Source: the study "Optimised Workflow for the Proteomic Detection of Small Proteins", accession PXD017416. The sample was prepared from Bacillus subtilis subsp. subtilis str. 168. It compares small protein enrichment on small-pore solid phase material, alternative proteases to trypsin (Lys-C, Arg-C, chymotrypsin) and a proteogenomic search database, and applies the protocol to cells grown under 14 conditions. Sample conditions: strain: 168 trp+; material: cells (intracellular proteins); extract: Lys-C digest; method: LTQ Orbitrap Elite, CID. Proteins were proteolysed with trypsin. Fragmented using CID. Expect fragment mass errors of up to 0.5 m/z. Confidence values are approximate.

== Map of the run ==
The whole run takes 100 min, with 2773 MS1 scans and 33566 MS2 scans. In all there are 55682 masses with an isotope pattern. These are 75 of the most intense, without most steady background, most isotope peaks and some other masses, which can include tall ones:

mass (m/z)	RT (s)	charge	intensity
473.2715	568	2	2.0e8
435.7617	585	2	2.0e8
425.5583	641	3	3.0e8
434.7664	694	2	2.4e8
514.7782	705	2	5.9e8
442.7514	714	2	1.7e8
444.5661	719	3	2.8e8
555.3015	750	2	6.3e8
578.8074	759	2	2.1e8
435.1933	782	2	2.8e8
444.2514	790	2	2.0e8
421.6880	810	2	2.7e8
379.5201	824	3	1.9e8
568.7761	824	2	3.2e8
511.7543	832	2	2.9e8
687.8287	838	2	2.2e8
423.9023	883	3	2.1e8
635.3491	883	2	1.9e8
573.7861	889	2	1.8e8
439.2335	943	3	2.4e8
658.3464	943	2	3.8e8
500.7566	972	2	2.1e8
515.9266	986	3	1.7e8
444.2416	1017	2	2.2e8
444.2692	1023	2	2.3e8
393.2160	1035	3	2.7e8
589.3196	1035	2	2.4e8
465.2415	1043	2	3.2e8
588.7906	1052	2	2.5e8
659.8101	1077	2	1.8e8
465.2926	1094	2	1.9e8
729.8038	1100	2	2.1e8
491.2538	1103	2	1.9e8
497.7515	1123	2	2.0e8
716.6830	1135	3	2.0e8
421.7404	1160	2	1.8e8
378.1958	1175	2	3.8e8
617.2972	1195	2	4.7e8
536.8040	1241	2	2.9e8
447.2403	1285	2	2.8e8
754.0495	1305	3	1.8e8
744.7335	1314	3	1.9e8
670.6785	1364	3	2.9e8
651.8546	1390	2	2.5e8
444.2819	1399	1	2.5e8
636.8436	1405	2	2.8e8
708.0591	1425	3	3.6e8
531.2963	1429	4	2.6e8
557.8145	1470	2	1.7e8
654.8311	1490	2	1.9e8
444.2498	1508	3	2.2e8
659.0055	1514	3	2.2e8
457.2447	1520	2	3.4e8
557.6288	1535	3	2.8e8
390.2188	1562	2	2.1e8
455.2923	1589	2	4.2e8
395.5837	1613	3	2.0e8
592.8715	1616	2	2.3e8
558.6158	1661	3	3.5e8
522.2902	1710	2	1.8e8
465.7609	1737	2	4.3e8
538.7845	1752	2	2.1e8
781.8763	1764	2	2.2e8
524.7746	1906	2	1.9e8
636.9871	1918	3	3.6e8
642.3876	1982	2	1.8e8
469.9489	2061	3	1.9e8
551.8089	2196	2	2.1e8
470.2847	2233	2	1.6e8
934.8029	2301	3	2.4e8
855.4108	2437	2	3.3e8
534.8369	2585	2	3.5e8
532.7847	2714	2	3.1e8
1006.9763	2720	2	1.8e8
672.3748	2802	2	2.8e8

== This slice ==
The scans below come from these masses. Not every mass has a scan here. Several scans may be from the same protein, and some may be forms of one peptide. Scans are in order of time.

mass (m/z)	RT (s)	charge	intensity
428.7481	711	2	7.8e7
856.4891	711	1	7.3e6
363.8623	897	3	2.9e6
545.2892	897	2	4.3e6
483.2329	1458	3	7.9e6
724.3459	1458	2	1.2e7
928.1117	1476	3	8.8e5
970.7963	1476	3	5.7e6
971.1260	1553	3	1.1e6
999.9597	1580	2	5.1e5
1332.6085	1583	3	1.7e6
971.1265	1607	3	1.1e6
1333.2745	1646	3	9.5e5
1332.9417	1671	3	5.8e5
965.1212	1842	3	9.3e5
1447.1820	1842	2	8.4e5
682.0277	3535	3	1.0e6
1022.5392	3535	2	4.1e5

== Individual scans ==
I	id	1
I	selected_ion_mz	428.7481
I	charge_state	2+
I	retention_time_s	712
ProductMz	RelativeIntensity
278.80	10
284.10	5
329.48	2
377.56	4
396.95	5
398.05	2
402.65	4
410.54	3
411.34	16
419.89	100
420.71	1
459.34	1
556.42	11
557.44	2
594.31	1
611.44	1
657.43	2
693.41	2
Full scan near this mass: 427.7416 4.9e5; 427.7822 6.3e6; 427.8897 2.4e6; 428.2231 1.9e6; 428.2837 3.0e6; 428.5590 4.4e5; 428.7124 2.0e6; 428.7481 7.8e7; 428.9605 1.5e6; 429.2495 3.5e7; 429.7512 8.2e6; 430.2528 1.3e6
Assignments: [(278.80, "y6^2"), (284.10, "b3-17"), (329.48, "y7^2"), (419.89, "precursor-18^2"), (556.42, "y6"), (557.44, "y6 M+1"), (594.31, "b7-17"), (693.41, "b8-17")]
Peptide: QATPGGVVK [99%]
From: Large ribosomal subunit protein uL14 (rplN, P12875)

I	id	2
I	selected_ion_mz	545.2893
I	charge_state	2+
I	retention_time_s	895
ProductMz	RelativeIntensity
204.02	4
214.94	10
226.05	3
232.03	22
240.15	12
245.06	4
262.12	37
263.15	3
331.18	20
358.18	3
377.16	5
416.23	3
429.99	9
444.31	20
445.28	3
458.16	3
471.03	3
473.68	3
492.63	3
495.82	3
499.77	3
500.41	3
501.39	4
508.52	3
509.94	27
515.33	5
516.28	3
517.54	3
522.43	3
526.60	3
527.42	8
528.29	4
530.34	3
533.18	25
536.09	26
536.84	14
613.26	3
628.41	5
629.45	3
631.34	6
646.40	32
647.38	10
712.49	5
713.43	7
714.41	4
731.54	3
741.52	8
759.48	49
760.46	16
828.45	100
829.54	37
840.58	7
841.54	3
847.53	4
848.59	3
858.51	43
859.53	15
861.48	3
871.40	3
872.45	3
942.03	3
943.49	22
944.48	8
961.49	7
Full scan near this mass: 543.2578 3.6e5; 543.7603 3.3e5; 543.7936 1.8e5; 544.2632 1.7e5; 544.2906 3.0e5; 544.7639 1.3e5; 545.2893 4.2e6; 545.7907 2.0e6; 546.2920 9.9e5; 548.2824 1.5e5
Assignments: [(204.02, "a2"), (232.03, "b2"), (262.12, "y2"), (331.18, "b3"), (377.16, "y3"), (416.23, "a4"), (429.99, "y7^2"), (444.31, "b4"), (445.28, "b4 M+1"), (509.94, "y8^2"), (515.33, "y4-18"), (533.18, "y4"), (536.09, "precursor-18^2"), (628.41, "y5-18"), (629.45, "y5-18 M+1"), (646.40, "y5"), (647.38, "y5 M+1"), (713.43, "b6"), (714.41, "b6 M+1"), (741.52, "y6-18"), (759.48, "y6"), (760.46, "y6 M+1"), (828.45, "b7"), (829.54, "b7 M+1"), (840.58, "y7-18"), (858.51, "y7"), (859.53, "y7 M+1"), (943.49, "b8"), (944.48, "b8 M+1")]
Peptide: AC(cam)VIIRDDK [99%]
From: Large ribosomal subunit protein uL14 (rplN, P12875)

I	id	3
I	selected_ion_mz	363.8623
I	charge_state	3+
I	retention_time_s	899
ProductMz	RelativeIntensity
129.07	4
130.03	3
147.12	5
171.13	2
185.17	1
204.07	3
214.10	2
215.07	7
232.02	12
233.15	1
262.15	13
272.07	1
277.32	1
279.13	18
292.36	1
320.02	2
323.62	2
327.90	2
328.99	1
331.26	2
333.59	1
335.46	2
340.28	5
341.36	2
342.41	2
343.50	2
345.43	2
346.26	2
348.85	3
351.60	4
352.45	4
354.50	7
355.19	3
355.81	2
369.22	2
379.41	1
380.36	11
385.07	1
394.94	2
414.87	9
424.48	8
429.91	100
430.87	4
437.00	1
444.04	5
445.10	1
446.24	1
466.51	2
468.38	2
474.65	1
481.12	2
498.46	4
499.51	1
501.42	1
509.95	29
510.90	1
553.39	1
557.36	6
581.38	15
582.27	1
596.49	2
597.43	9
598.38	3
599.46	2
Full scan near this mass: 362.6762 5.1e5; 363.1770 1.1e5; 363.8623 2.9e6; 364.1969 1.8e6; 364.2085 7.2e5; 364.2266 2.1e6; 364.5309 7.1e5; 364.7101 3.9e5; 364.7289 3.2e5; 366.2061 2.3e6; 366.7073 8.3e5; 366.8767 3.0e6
Same neutral mass as scan 2, at another charge and at about the same time. Shared peaks include scan 2's b2, y2, y7^2 and y8^2.
Assignments: [(129.07, "y1-18"), (147.12, "y1"), (204.07, "a2"), (232.02, "b2"), (262.15, "y2"), (279.13, "b5^2"), (380.36, "y6^2"), (414.87, "b7^2"), (429.91, "y7^2"), (509.95, "y8^2"), (557.36, "b5")]
Peptide: AC(cam)VIIRDDK [99%]
From: Large ribosomal subunit protein uL14 (rplN, P12875)

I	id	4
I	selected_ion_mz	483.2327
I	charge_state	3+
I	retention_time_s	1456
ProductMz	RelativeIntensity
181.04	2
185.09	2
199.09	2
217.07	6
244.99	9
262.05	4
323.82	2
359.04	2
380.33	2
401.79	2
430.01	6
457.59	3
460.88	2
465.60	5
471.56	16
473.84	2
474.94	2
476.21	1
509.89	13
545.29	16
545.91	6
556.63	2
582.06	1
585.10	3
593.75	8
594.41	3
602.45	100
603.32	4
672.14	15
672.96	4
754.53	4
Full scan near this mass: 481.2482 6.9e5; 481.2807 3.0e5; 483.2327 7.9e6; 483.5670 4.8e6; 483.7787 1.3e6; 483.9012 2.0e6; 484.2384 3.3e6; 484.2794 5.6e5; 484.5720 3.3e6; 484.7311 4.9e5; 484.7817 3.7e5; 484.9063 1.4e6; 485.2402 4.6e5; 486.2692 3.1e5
Compared with scan 3, this peptide measures about 358.11 Da heavier. Recurring here: that scan's y2, y6^2 and y8^2.
Assignments: [(217.07, "a2"), (244.99, "b2"), (262.05, "y2"), (380.33, "y6^2"), (509.89, "y8^2"), (545.29, "y9^2"), (602.45, "y10^2"), (672.14, "b6-17"), (672.96, "b6-17 M+1")]
Peptide: DENAC(cam)VIIRDDK [99%]
From: Large ribosomal subunit protein uL14 (rplN, P12875)

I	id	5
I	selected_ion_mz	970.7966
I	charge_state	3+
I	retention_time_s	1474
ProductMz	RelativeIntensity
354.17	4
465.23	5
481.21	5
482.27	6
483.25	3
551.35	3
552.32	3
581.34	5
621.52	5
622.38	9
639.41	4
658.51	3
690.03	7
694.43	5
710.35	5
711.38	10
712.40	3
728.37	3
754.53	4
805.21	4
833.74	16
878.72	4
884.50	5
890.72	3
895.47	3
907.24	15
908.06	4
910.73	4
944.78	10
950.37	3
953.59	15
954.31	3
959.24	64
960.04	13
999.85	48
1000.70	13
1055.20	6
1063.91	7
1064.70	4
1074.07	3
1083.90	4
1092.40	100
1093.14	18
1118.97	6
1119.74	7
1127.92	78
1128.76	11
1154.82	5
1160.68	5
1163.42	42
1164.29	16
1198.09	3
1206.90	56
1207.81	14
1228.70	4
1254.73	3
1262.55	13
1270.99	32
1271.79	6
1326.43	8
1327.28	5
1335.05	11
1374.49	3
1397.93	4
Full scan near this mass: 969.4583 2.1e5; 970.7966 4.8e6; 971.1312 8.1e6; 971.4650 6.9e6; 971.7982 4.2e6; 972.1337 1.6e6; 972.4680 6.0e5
Assignments: [(354.17, "b3-17"), (481.21, "b4-18"), (482.27, "b4-17"), (483.25, "b4-17 M+1"), (658.51, "y5"), (710.35, "b7-18"), (711.38, "y6-18 or b7-17"), (728.37, "b7"), (754.53, "y13^2"), (833.74, "y15^2"), (895.47, "b9-18"), (907.24, "y16^2"), (944.78, "y8"), (953.59, "b10-17"), (999.85, "y18^2"), (1092.40, "y20^2"), (1127.92, "y21^2"), (1160.68, "y10"), (1163.42, "y22^2"), (1206.90, "y23^2"), (1270.99, "y24^2"), (1335.05, "y25^2")]
Peptide: QNQQSAAGQGQFGTEFASETNAQQVRK [99%]
From: Small, acid-soluble spore protein gamma-type (sspE, P07784)

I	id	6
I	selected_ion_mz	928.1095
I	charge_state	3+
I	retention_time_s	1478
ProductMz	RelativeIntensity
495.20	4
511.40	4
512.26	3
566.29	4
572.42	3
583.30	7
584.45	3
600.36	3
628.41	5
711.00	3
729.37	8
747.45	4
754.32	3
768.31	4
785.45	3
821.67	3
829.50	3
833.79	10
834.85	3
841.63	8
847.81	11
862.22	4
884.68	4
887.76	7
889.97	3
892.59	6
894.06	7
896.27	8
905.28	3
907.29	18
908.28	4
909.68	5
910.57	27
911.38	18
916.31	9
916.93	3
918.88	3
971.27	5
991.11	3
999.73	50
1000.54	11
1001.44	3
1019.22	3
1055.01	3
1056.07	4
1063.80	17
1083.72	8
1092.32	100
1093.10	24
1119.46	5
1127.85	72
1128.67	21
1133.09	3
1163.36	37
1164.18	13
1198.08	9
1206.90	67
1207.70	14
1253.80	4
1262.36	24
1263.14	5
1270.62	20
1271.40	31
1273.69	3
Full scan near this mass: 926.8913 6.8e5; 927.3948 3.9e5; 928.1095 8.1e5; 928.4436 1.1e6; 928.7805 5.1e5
Compared with scan 5, the neutral mass is about 128.06 Da lighter. The two peak together, so the shorter may have broken off the longer in the ion source. The peaks in common include that scan's y15^2, y16^2, y18^2, y20^2, y21^2, y22^2, y23^2 and y24^2. Shifted by that mass: that scan's b7 to 600.36 (b6 here).
Assignments: [(583.30, "b6-17"), (584.45, "b6-17 M+1"), (600.36, "b6"), (729.37, "y6"), (785.45, "b8"), (833.79, "y15^2"), (847.81, "y24^3"), (907.29, "y16^2"), (999.73, "y18^2"), (1063.80, "y19^2"), (1092.32, "y20^2"), (1127.85, "y21^2"), (1163.36, "y22^2"), (1206.90, "y23^2"), (1270.62, "y24^2")]
Peptide: NQQSAAGQGQFGTEFASETNAQQVRK [90%]
From: Small, acid-soluble spore protein gamma-type (sspE, P07784)

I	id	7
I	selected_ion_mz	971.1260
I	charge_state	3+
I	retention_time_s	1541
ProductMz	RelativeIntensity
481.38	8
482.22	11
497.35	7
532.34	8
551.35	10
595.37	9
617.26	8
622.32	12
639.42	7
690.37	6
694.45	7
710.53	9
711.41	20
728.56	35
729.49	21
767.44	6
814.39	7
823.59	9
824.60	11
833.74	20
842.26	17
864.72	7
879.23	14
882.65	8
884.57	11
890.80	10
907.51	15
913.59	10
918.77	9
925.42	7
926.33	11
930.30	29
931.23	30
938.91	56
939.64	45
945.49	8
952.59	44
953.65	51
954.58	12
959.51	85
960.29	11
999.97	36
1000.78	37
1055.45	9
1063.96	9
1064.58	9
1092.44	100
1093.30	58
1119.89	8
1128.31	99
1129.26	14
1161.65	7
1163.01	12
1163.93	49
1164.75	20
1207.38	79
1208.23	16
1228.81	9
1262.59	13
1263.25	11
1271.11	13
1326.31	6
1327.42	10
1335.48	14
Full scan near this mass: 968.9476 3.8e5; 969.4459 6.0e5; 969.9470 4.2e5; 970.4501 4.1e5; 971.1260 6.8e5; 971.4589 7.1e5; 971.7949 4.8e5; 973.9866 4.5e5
Assignments: [(481.38, "b4-18"), (482.22, "b4-17"), (639.42, "b6-18"), (690.37, "y12^2"), (711.41, "y6-18 or b7-17"), (907.51, "y16^2"), (913.59, "b9"), (945.49, "y8"), (999.97, "y18^2"), (1063.96, "y19^2"), (1092.44, "y20^2 or b21^2"), (1128.31, "y21^2"), (1161.65, "y10"), (1163.93, "y22^2"), (1207.38, "y23^2"), (1271.11, "y24^2"), (1326.31, "y25-18^2"), (1335.48, "y25^2")]
Peptide: QNQQSAAGQGQFGTEFASETN(deam)AQQVRK [45%]; else QNQQSAAGQGQFGTEFASETNAQQ(deam)VRK [25%]; else QNQQSAAGQGQFGTEFASETNAQ(deam)QVRK [25%]
From: Small, acid-soluble spore protein gamma-type (sspE, P07784)

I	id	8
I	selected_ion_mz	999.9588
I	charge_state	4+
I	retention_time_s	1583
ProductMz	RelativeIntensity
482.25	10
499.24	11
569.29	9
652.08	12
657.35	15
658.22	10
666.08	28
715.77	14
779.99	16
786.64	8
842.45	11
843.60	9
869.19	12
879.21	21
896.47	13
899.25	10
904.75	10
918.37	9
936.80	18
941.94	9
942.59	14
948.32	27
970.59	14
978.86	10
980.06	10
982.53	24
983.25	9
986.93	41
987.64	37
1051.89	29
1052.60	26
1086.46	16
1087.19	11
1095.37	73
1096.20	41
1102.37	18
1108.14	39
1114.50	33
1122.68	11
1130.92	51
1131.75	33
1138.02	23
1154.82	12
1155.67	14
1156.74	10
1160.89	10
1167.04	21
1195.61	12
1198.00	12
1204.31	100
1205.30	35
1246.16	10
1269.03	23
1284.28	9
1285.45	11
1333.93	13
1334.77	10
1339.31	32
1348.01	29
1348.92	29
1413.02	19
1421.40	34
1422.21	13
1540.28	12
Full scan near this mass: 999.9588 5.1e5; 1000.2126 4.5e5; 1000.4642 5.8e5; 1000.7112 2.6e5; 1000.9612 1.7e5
Assignments: [(482.25, "b4-17"), (499.24, "b4"), (657.35, "b6"), (779.99, "y13^2"), (842.45, "b8"), (899.25, "y24^3"), (918.37, "y8"), (948.32, "y25^3 or b18^2"), (970.59, "b9"), (987.64, "y17^2"), (1051.89, "y18^2"), (1095.37, "y19^2 or y29^3"), (1114.50, "y30^3"), (1130.92, "y20^2"), (1138.02, "y31^3"), (1167.04, "y32^3"), (1204.31, "y21^2"), (1269.03, "y22^2"), (1284.28, "b24^2"), (1333.93, "b25^2"), (1339.31, "y24-18^2"), (1348.01, "y24^2"), (1421.40, "y25^2"), (1540.28, "b28^2")]
Peptide: QNQQSAGQQGQFGTEFASETDAQQVRQQ(deam)NQSAEQNK [20%]; else QNQQSAGQQGQFGTEFASETDAQQVRQ(deam)QNQSAEQNK [20%]; else QNQQSAGQQGQFGTEFASETDAQQ(deam)VRQQNQSAEQNK [15%]; else QNQQSAGQQGQFGTEFASETDAQQVRQQN(deam)QSAEQNK [10%]; else another sequence or form [35%]
From: Small, acid-soluble spore protein gamma-type (sspE, P07784), if the peptide is right

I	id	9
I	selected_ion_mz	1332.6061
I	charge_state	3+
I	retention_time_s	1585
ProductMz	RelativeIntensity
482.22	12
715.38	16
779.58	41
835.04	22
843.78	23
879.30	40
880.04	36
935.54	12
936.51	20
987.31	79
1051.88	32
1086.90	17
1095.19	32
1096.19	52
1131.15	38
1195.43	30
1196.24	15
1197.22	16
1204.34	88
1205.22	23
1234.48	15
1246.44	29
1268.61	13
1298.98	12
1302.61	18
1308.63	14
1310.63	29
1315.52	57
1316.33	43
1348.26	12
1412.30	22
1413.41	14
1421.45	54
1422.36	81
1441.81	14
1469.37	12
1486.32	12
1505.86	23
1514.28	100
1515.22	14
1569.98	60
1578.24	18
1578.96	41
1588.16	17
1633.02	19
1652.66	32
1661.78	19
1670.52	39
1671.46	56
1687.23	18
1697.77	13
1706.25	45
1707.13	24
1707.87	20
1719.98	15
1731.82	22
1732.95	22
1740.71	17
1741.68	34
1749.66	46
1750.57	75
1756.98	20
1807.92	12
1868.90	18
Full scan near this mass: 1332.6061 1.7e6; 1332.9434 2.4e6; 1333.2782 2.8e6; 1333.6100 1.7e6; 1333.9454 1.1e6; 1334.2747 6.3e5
Assignments: [(482.22, "b4-17"), (715.38, "y12^2"), (779.58, "y13^2"), (880.04, "y23^3"), (936.51, "y16^2"), (987.31, "y17^2"), (1051.88, "y18^2"), (1095.19, "y19^2"), (1204.34, "y21^2"), (1268.61, "y22^2"), (1302.61, "b12"), (1421.45, "y25^2"), (1670.52, "y30^2"), (1706.25, "y31^2"), (1749.66, "y32^2"), (1756.98, "y15"), (1807.92, "b17")]
Peptide: QNQQSAGQQGQFGTEFASETDAQQVRQQNQSAEQNK [90%]
From: Small, acid-soluble spore protein gamma-type (sspE, P07784)

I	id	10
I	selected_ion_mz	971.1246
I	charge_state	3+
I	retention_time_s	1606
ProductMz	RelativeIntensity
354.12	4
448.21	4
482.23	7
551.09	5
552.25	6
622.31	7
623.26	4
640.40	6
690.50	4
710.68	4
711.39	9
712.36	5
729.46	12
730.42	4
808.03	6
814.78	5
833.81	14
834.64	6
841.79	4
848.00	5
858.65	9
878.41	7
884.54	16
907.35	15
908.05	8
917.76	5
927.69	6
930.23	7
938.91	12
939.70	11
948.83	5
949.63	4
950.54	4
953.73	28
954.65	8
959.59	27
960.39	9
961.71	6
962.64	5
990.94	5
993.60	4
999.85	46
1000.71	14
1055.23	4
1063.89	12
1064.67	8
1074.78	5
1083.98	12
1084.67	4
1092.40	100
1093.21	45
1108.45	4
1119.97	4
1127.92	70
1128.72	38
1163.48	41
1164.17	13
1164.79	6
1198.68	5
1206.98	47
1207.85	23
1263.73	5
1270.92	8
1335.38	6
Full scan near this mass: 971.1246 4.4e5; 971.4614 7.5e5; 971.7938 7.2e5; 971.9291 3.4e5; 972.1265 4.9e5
Assignments: [(354.12, "b3-17"), (482.23, "b4-17"), (690.50, "y12^2"), (711.39, "b7-17"), (833.81, "y15^2"), (884.54, "y25-18^3"), (907.35, "y16^2"), (999.85, "y18^2"), (1063.89, "y19^2"), (1083.98, "y20-17^2 or y20-18^2"), (1092.40, "y20^2"), (1127.92, "y21^2"), (1163.48, "y22^2"), (1206.98, "y23^2"), (1335.38, "y25^2")]
Peptide: QNQQSAAGQGQFGTEFASETNAQQ(deam)VRK [45%]; else QNQQSAAGQGQFGTEFASETNAQ(deam)QVRK [40%]; else QNQQSAAGQGQFGTEFASETN(deam)AQQVRK [10%]
From: Small, acid-soluble spore protein gamma-type (sspE, P07784)

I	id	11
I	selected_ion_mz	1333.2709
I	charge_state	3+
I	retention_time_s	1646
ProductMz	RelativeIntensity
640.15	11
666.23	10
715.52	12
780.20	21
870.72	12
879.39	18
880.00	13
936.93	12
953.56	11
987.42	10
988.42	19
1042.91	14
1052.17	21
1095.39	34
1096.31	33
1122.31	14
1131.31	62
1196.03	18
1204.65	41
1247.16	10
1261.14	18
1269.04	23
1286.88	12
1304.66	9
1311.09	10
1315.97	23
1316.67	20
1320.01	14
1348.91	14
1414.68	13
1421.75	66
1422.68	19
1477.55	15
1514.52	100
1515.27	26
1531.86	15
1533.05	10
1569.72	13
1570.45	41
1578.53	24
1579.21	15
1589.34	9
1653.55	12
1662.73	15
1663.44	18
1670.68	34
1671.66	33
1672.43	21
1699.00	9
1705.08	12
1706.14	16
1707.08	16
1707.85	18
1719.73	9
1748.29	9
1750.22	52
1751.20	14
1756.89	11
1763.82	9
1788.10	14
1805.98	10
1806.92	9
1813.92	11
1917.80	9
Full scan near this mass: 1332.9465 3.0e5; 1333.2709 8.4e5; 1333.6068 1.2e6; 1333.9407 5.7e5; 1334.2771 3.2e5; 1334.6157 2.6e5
Assignments: [(715.52, "y12^2"), (879.39, "y15^2"), (936.93, "y16^2"), (987.42, "y17^2"), (1052.17, "y18^2"), (1095.39, "y19^2 or y29^3"), (1131.31, "y20^2"), (1204.65, "y21^2"), (1269.04, "y22^2"), (1320.01, "y23^2"), (1421.75, "y25^2"), (1514.52, "y27^2"), (1578.53, "y28^2"), (1670.68, "y30^2"), (1705.08, "b31^2"), (1706.14, "y31^2"), (1719.73, "b16-17"), (1750.22, "y32^2"), (1813.92, "y33^2")]
Peptide: QNQQSAGQQGQFGTEFASETDAQQ(deam)VRQQNQSAEQNK as its M+1 isotope [55%]; else another sequence or form [45%]
From: Small, acid-soluble spore protein gamma-type (sspE, P07784), if the peptide is right

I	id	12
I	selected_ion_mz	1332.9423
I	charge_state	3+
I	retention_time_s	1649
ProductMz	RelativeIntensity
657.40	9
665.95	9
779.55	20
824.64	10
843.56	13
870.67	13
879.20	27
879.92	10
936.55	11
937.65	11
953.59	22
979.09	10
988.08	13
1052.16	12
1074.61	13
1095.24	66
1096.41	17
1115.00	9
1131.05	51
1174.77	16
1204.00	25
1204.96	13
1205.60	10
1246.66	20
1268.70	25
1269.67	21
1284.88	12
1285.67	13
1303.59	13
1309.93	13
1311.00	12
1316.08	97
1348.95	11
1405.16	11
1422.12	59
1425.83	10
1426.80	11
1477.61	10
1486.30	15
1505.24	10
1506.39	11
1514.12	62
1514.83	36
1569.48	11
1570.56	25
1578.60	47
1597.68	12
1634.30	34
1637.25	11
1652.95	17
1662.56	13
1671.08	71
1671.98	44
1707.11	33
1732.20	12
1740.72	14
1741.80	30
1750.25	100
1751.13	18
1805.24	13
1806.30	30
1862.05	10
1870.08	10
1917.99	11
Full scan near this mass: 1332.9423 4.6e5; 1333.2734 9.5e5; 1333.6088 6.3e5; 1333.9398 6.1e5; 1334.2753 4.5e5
Assignments: [(657.40, "b6"), (665.95, "y11^2"), (779.55, "y13^2"), (1052.16, "y18^2"), (1095.24, "y29^3 or y19^2"), (1131.05, "y20^2"), (1174.77, "y10"), (1422.12, "y25^2"), (1514.12, "y27^2"), (1578.60, "y28^2"), (1597.68, "b29^2"), (1671.08, "y30^2"), (1750.25, "y32^2")]
Peptide: QNQQSAGQQGQFGTEFASETDAQ(deam)QVRQQNQSAEQNK [15%]; else QNQQSAGQQGQ(deam)FGTEFASETDAQQVRQQNQSAEQNK [15%]; else QNQQSAGQQGQFGTEFASETDAQQ(deam)VRQQNQSAEQNK [10%]; else QNQQSAGQQGQFGTEFASETDAQQVRQQN(deam)QSAEQNK [10%]; else another sequence or form [50%]
From: Small, acid-soluble spore protein gamma-type (sspE, P07784), if the peptide is right

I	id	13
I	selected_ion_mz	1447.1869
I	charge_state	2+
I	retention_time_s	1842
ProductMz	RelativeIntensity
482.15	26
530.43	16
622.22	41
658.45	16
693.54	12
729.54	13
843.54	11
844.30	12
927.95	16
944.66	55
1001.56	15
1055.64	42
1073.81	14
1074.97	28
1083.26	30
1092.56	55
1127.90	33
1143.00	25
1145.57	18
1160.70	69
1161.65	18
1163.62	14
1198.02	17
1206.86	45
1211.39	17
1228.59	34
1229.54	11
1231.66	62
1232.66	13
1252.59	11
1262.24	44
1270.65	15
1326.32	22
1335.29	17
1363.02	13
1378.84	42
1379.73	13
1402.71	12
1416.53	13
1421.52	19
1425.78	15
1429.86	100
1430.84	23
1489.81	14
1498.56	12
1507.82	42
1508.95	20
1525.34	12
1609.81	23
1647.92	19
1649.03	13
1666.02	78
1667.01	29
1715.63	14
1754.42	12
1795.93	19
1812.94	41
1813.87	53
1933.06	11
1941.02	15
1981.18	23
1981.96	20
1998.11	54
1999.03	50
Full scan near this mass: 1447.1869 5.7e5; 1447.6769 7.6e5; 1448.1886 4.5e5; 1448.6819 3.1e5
Relative to scan 5, the neutral mass is about 17.01 Da lighter. The peaks in common include scan 5's y5, y8, y10, y21^2, y23^2 and y24^2.
Assignments: [(482.15, "b4"), (530.43, "y4"), (658.45, "y5"), (729.54, "y6"), (843.54, "y7"), (944.66, "y8"), (1055.64, "y9-18"), (1073.81, "y9"), (1127.90, "y21^2"), (1160.70, "y10"), (1161.65, "y10 M+1"), (1206.86, "y23^2"), (1228.59, "b12"), (1229.54, "b12 M+1"), (1231.66, "y11"), (1232.66, "y11 M+1"), (1270.65, "y24^2"), (1378.84, "y12"), (1379.73, "y12 M+1"), (1489.81, "y13-18"), (1507.82, "y13"), (1508.95, "y13 M+1"), (1647.92, "y15-18"), (1649.03, "y15-18 M+1"), (1666.02, "y15"), (1667.01, "y15 M+1"), (1795.93, "y16-17"), (1812.94, "y16"), (1813.87, "y16 M+1"), (1941.02, "y17"), (1998.11, "y18"), (1999.03, "y18 M+1")]
Peptide: (pyro)-QNQQSAAGQGQFGTEFASETNAQQVRK [90%]
From: Small, acid-soluble spore protein gamma-type (sspE, P07784)

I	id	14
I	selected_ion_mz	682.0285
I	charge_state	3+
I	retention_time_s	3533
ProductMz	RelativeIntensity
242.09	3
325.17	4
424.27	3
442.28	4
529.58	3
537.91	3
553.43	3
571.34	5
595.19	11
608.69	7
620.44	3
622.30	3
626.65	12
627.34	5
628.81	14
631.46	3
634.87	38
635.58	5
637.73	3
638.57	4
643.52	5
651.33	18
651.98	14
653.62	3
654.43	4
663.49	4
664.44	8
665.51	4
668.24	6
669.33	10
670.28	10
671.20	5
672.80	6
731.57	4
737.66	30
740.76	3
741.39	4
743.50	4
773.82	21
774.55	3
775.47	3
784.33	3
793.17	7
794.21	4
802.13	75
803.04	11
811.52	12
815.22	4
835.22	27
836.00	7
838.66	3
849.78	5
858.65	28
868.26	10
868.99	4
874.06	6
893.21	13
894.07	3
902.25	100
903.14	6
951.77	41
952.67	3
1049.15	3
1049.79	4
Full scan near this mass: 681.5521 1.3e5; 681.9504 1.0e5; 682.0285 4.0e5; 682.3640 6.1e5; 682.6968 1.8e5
Assignments: [(242.09, "b3"), (424.27, "b5-18"), (442.28, "b5"), (537.91, "y10^2"), (571.34, "b6"), (595.19, "y11^2"), (626.65, "b13-18^2"), (628.81, "y18-18^3"), (634.87, "y18^3"), (651.33, "y12^2"), (654.43, "b7-18"), (737.66, "y14^2"), (743.50, "b8"), (775.47, "y7"), (802.13, "y15^2"), (858.65, "y16^2"), (893.21, "y17-18^2"), (902.25, "y17^2"), (951.77, "y18^2")]
Peptide: AAVSLETALNSIVHFSEAGK [99%]
From: Uncharacterized protein YlaL (ylaL, O07636)

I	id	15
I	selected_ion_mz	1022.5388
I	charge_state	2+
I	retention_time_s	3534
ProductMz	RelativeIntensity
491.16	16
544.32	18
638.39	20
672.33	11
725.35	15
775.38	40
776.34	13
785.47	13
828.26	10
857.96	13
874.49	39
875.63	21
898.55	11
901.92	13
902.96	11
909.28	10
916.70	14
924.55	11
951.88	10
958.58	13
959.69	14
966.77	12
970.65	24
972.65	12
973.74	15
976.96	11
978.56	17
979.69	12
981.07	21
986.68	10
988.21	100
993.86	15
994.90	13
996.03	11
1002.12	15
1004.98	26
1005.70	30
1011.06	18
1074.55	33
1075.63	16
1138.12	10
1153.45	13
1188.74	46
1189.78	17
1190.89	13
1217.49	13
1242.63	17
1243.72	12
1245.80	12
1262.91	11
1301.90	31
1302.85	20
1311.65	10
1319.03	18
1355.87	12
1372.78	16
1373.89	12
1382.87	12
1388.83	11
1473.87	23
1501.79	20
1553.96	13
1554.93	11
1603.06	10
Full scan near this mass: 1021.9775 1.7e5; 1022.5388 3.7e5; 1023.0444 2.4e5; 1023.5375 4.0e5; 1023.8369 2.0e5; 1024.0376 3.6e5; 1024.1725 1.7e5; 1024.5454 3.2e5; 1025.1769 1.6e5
Assignments: [(491.16, "y5"), (638.39, "y6"), (672.33, "b7"), (725.35, "b8-18"), (775.38, "y7"), (776.34, "y7 M+1"), (874.49, "y8"), (875.63, "y8 M+1"), (970.65, "b10"), (1074.55, "y10"), (1075.63, "y10 M+1"), (1188.74, "y11"), (1189.78, "y11 M+1"), (1301.90, "y12"), (1302.85, "y12 M+1"), (1372.78, "y13"), (1373.89, "y13 M+1"), (1388.83, "b14-18"), (1473.87, "y14"), (1553.96, "b15"), (1554.93, "b15 M+1"), (1603.06, "y15")]
Peptide: AAVSLETALNSIVHFSEAGK [99%]
From: Uncharacterized protein YlaL (ylaL, O07636)

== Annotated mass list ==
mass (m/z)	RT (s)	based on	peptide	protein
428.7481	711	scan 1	QATPGGVVK	rplN
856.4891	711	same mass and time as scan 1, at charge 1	QATPGGVVK	rplN
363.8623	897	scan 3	AC(cam)VIIRDDK	rplN
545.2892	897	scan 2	AC(cam)VIIRDDK	rplN
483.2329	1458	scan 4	DENAC(cam)VIIRDDK	rplN
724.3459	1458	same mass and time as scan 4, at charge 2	DENAC(cam)VIIRDDK	rplN
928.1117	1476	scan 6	NQQSAAGQGQFGTEFASETNAQQVRK	sspE
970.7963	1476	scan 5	QNQQSAAGQGQFGTEFASETNAQQVRK	sspE
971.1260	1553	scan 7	QNQQSAAGQGQFGTEFASETN(deam)AQQVRK (site uncertain)	sspE
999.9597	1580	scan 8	QNQQSAGQQGQFGTEFASETDAQQVRQQ(deam)NQSAEQNK (only a guess)	sspE, if the peptide is right
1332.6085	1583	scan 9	QNQQSAGQQGQFGTEFASETDAQQVRQQNQSAEQNK	sspE
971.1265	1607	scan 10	QNQQSAAGQGQFGTEFASETNAQQ(deam)VRK (site uncertain)	sspE
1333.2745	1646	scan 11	QNQQSAGQQGQFGTEFASETDAQQ(deam)VRQQNQSAEQNK as its M+1 isotope (uncertain)	sspE, if the peptide is right
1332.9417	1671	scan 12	QNQQSAGQQGQFGTEFASETDAQ(deam)QVRQQNQSAEQNK (only a guess)	sspE, if the peptide is right
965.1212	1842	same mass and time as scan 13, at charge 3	(pyro)-QNQQSAAGQGQFGTEFASETNAQQVRK	sspE
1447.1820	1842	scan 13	(pyro)-QNQQSAAGQGQFGTEFASETNAQQVRK	sspE
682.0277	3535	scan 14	AAVSLETALNSIVHFSEAGK	ylaL
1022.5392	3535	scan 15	AAVSLETALNSIVHFSEAGK	ylaL

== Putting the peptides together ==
- Scans 1, 2, 3 and 4: 3 peptides of Large ribosomal subunit protein uL14 (rplN, P12875). These scans cover residues 45-53 and 80-91 of its 122 residues.
- Scans 5, 6, 7, 9, 10 and 13: 3 peptides of Small, acid-soluble spore protein gamma-type (sspE, P07784). These scans cover residues 18-80 of its 84 residues. Scans 8, 11 and 12 may belong here too.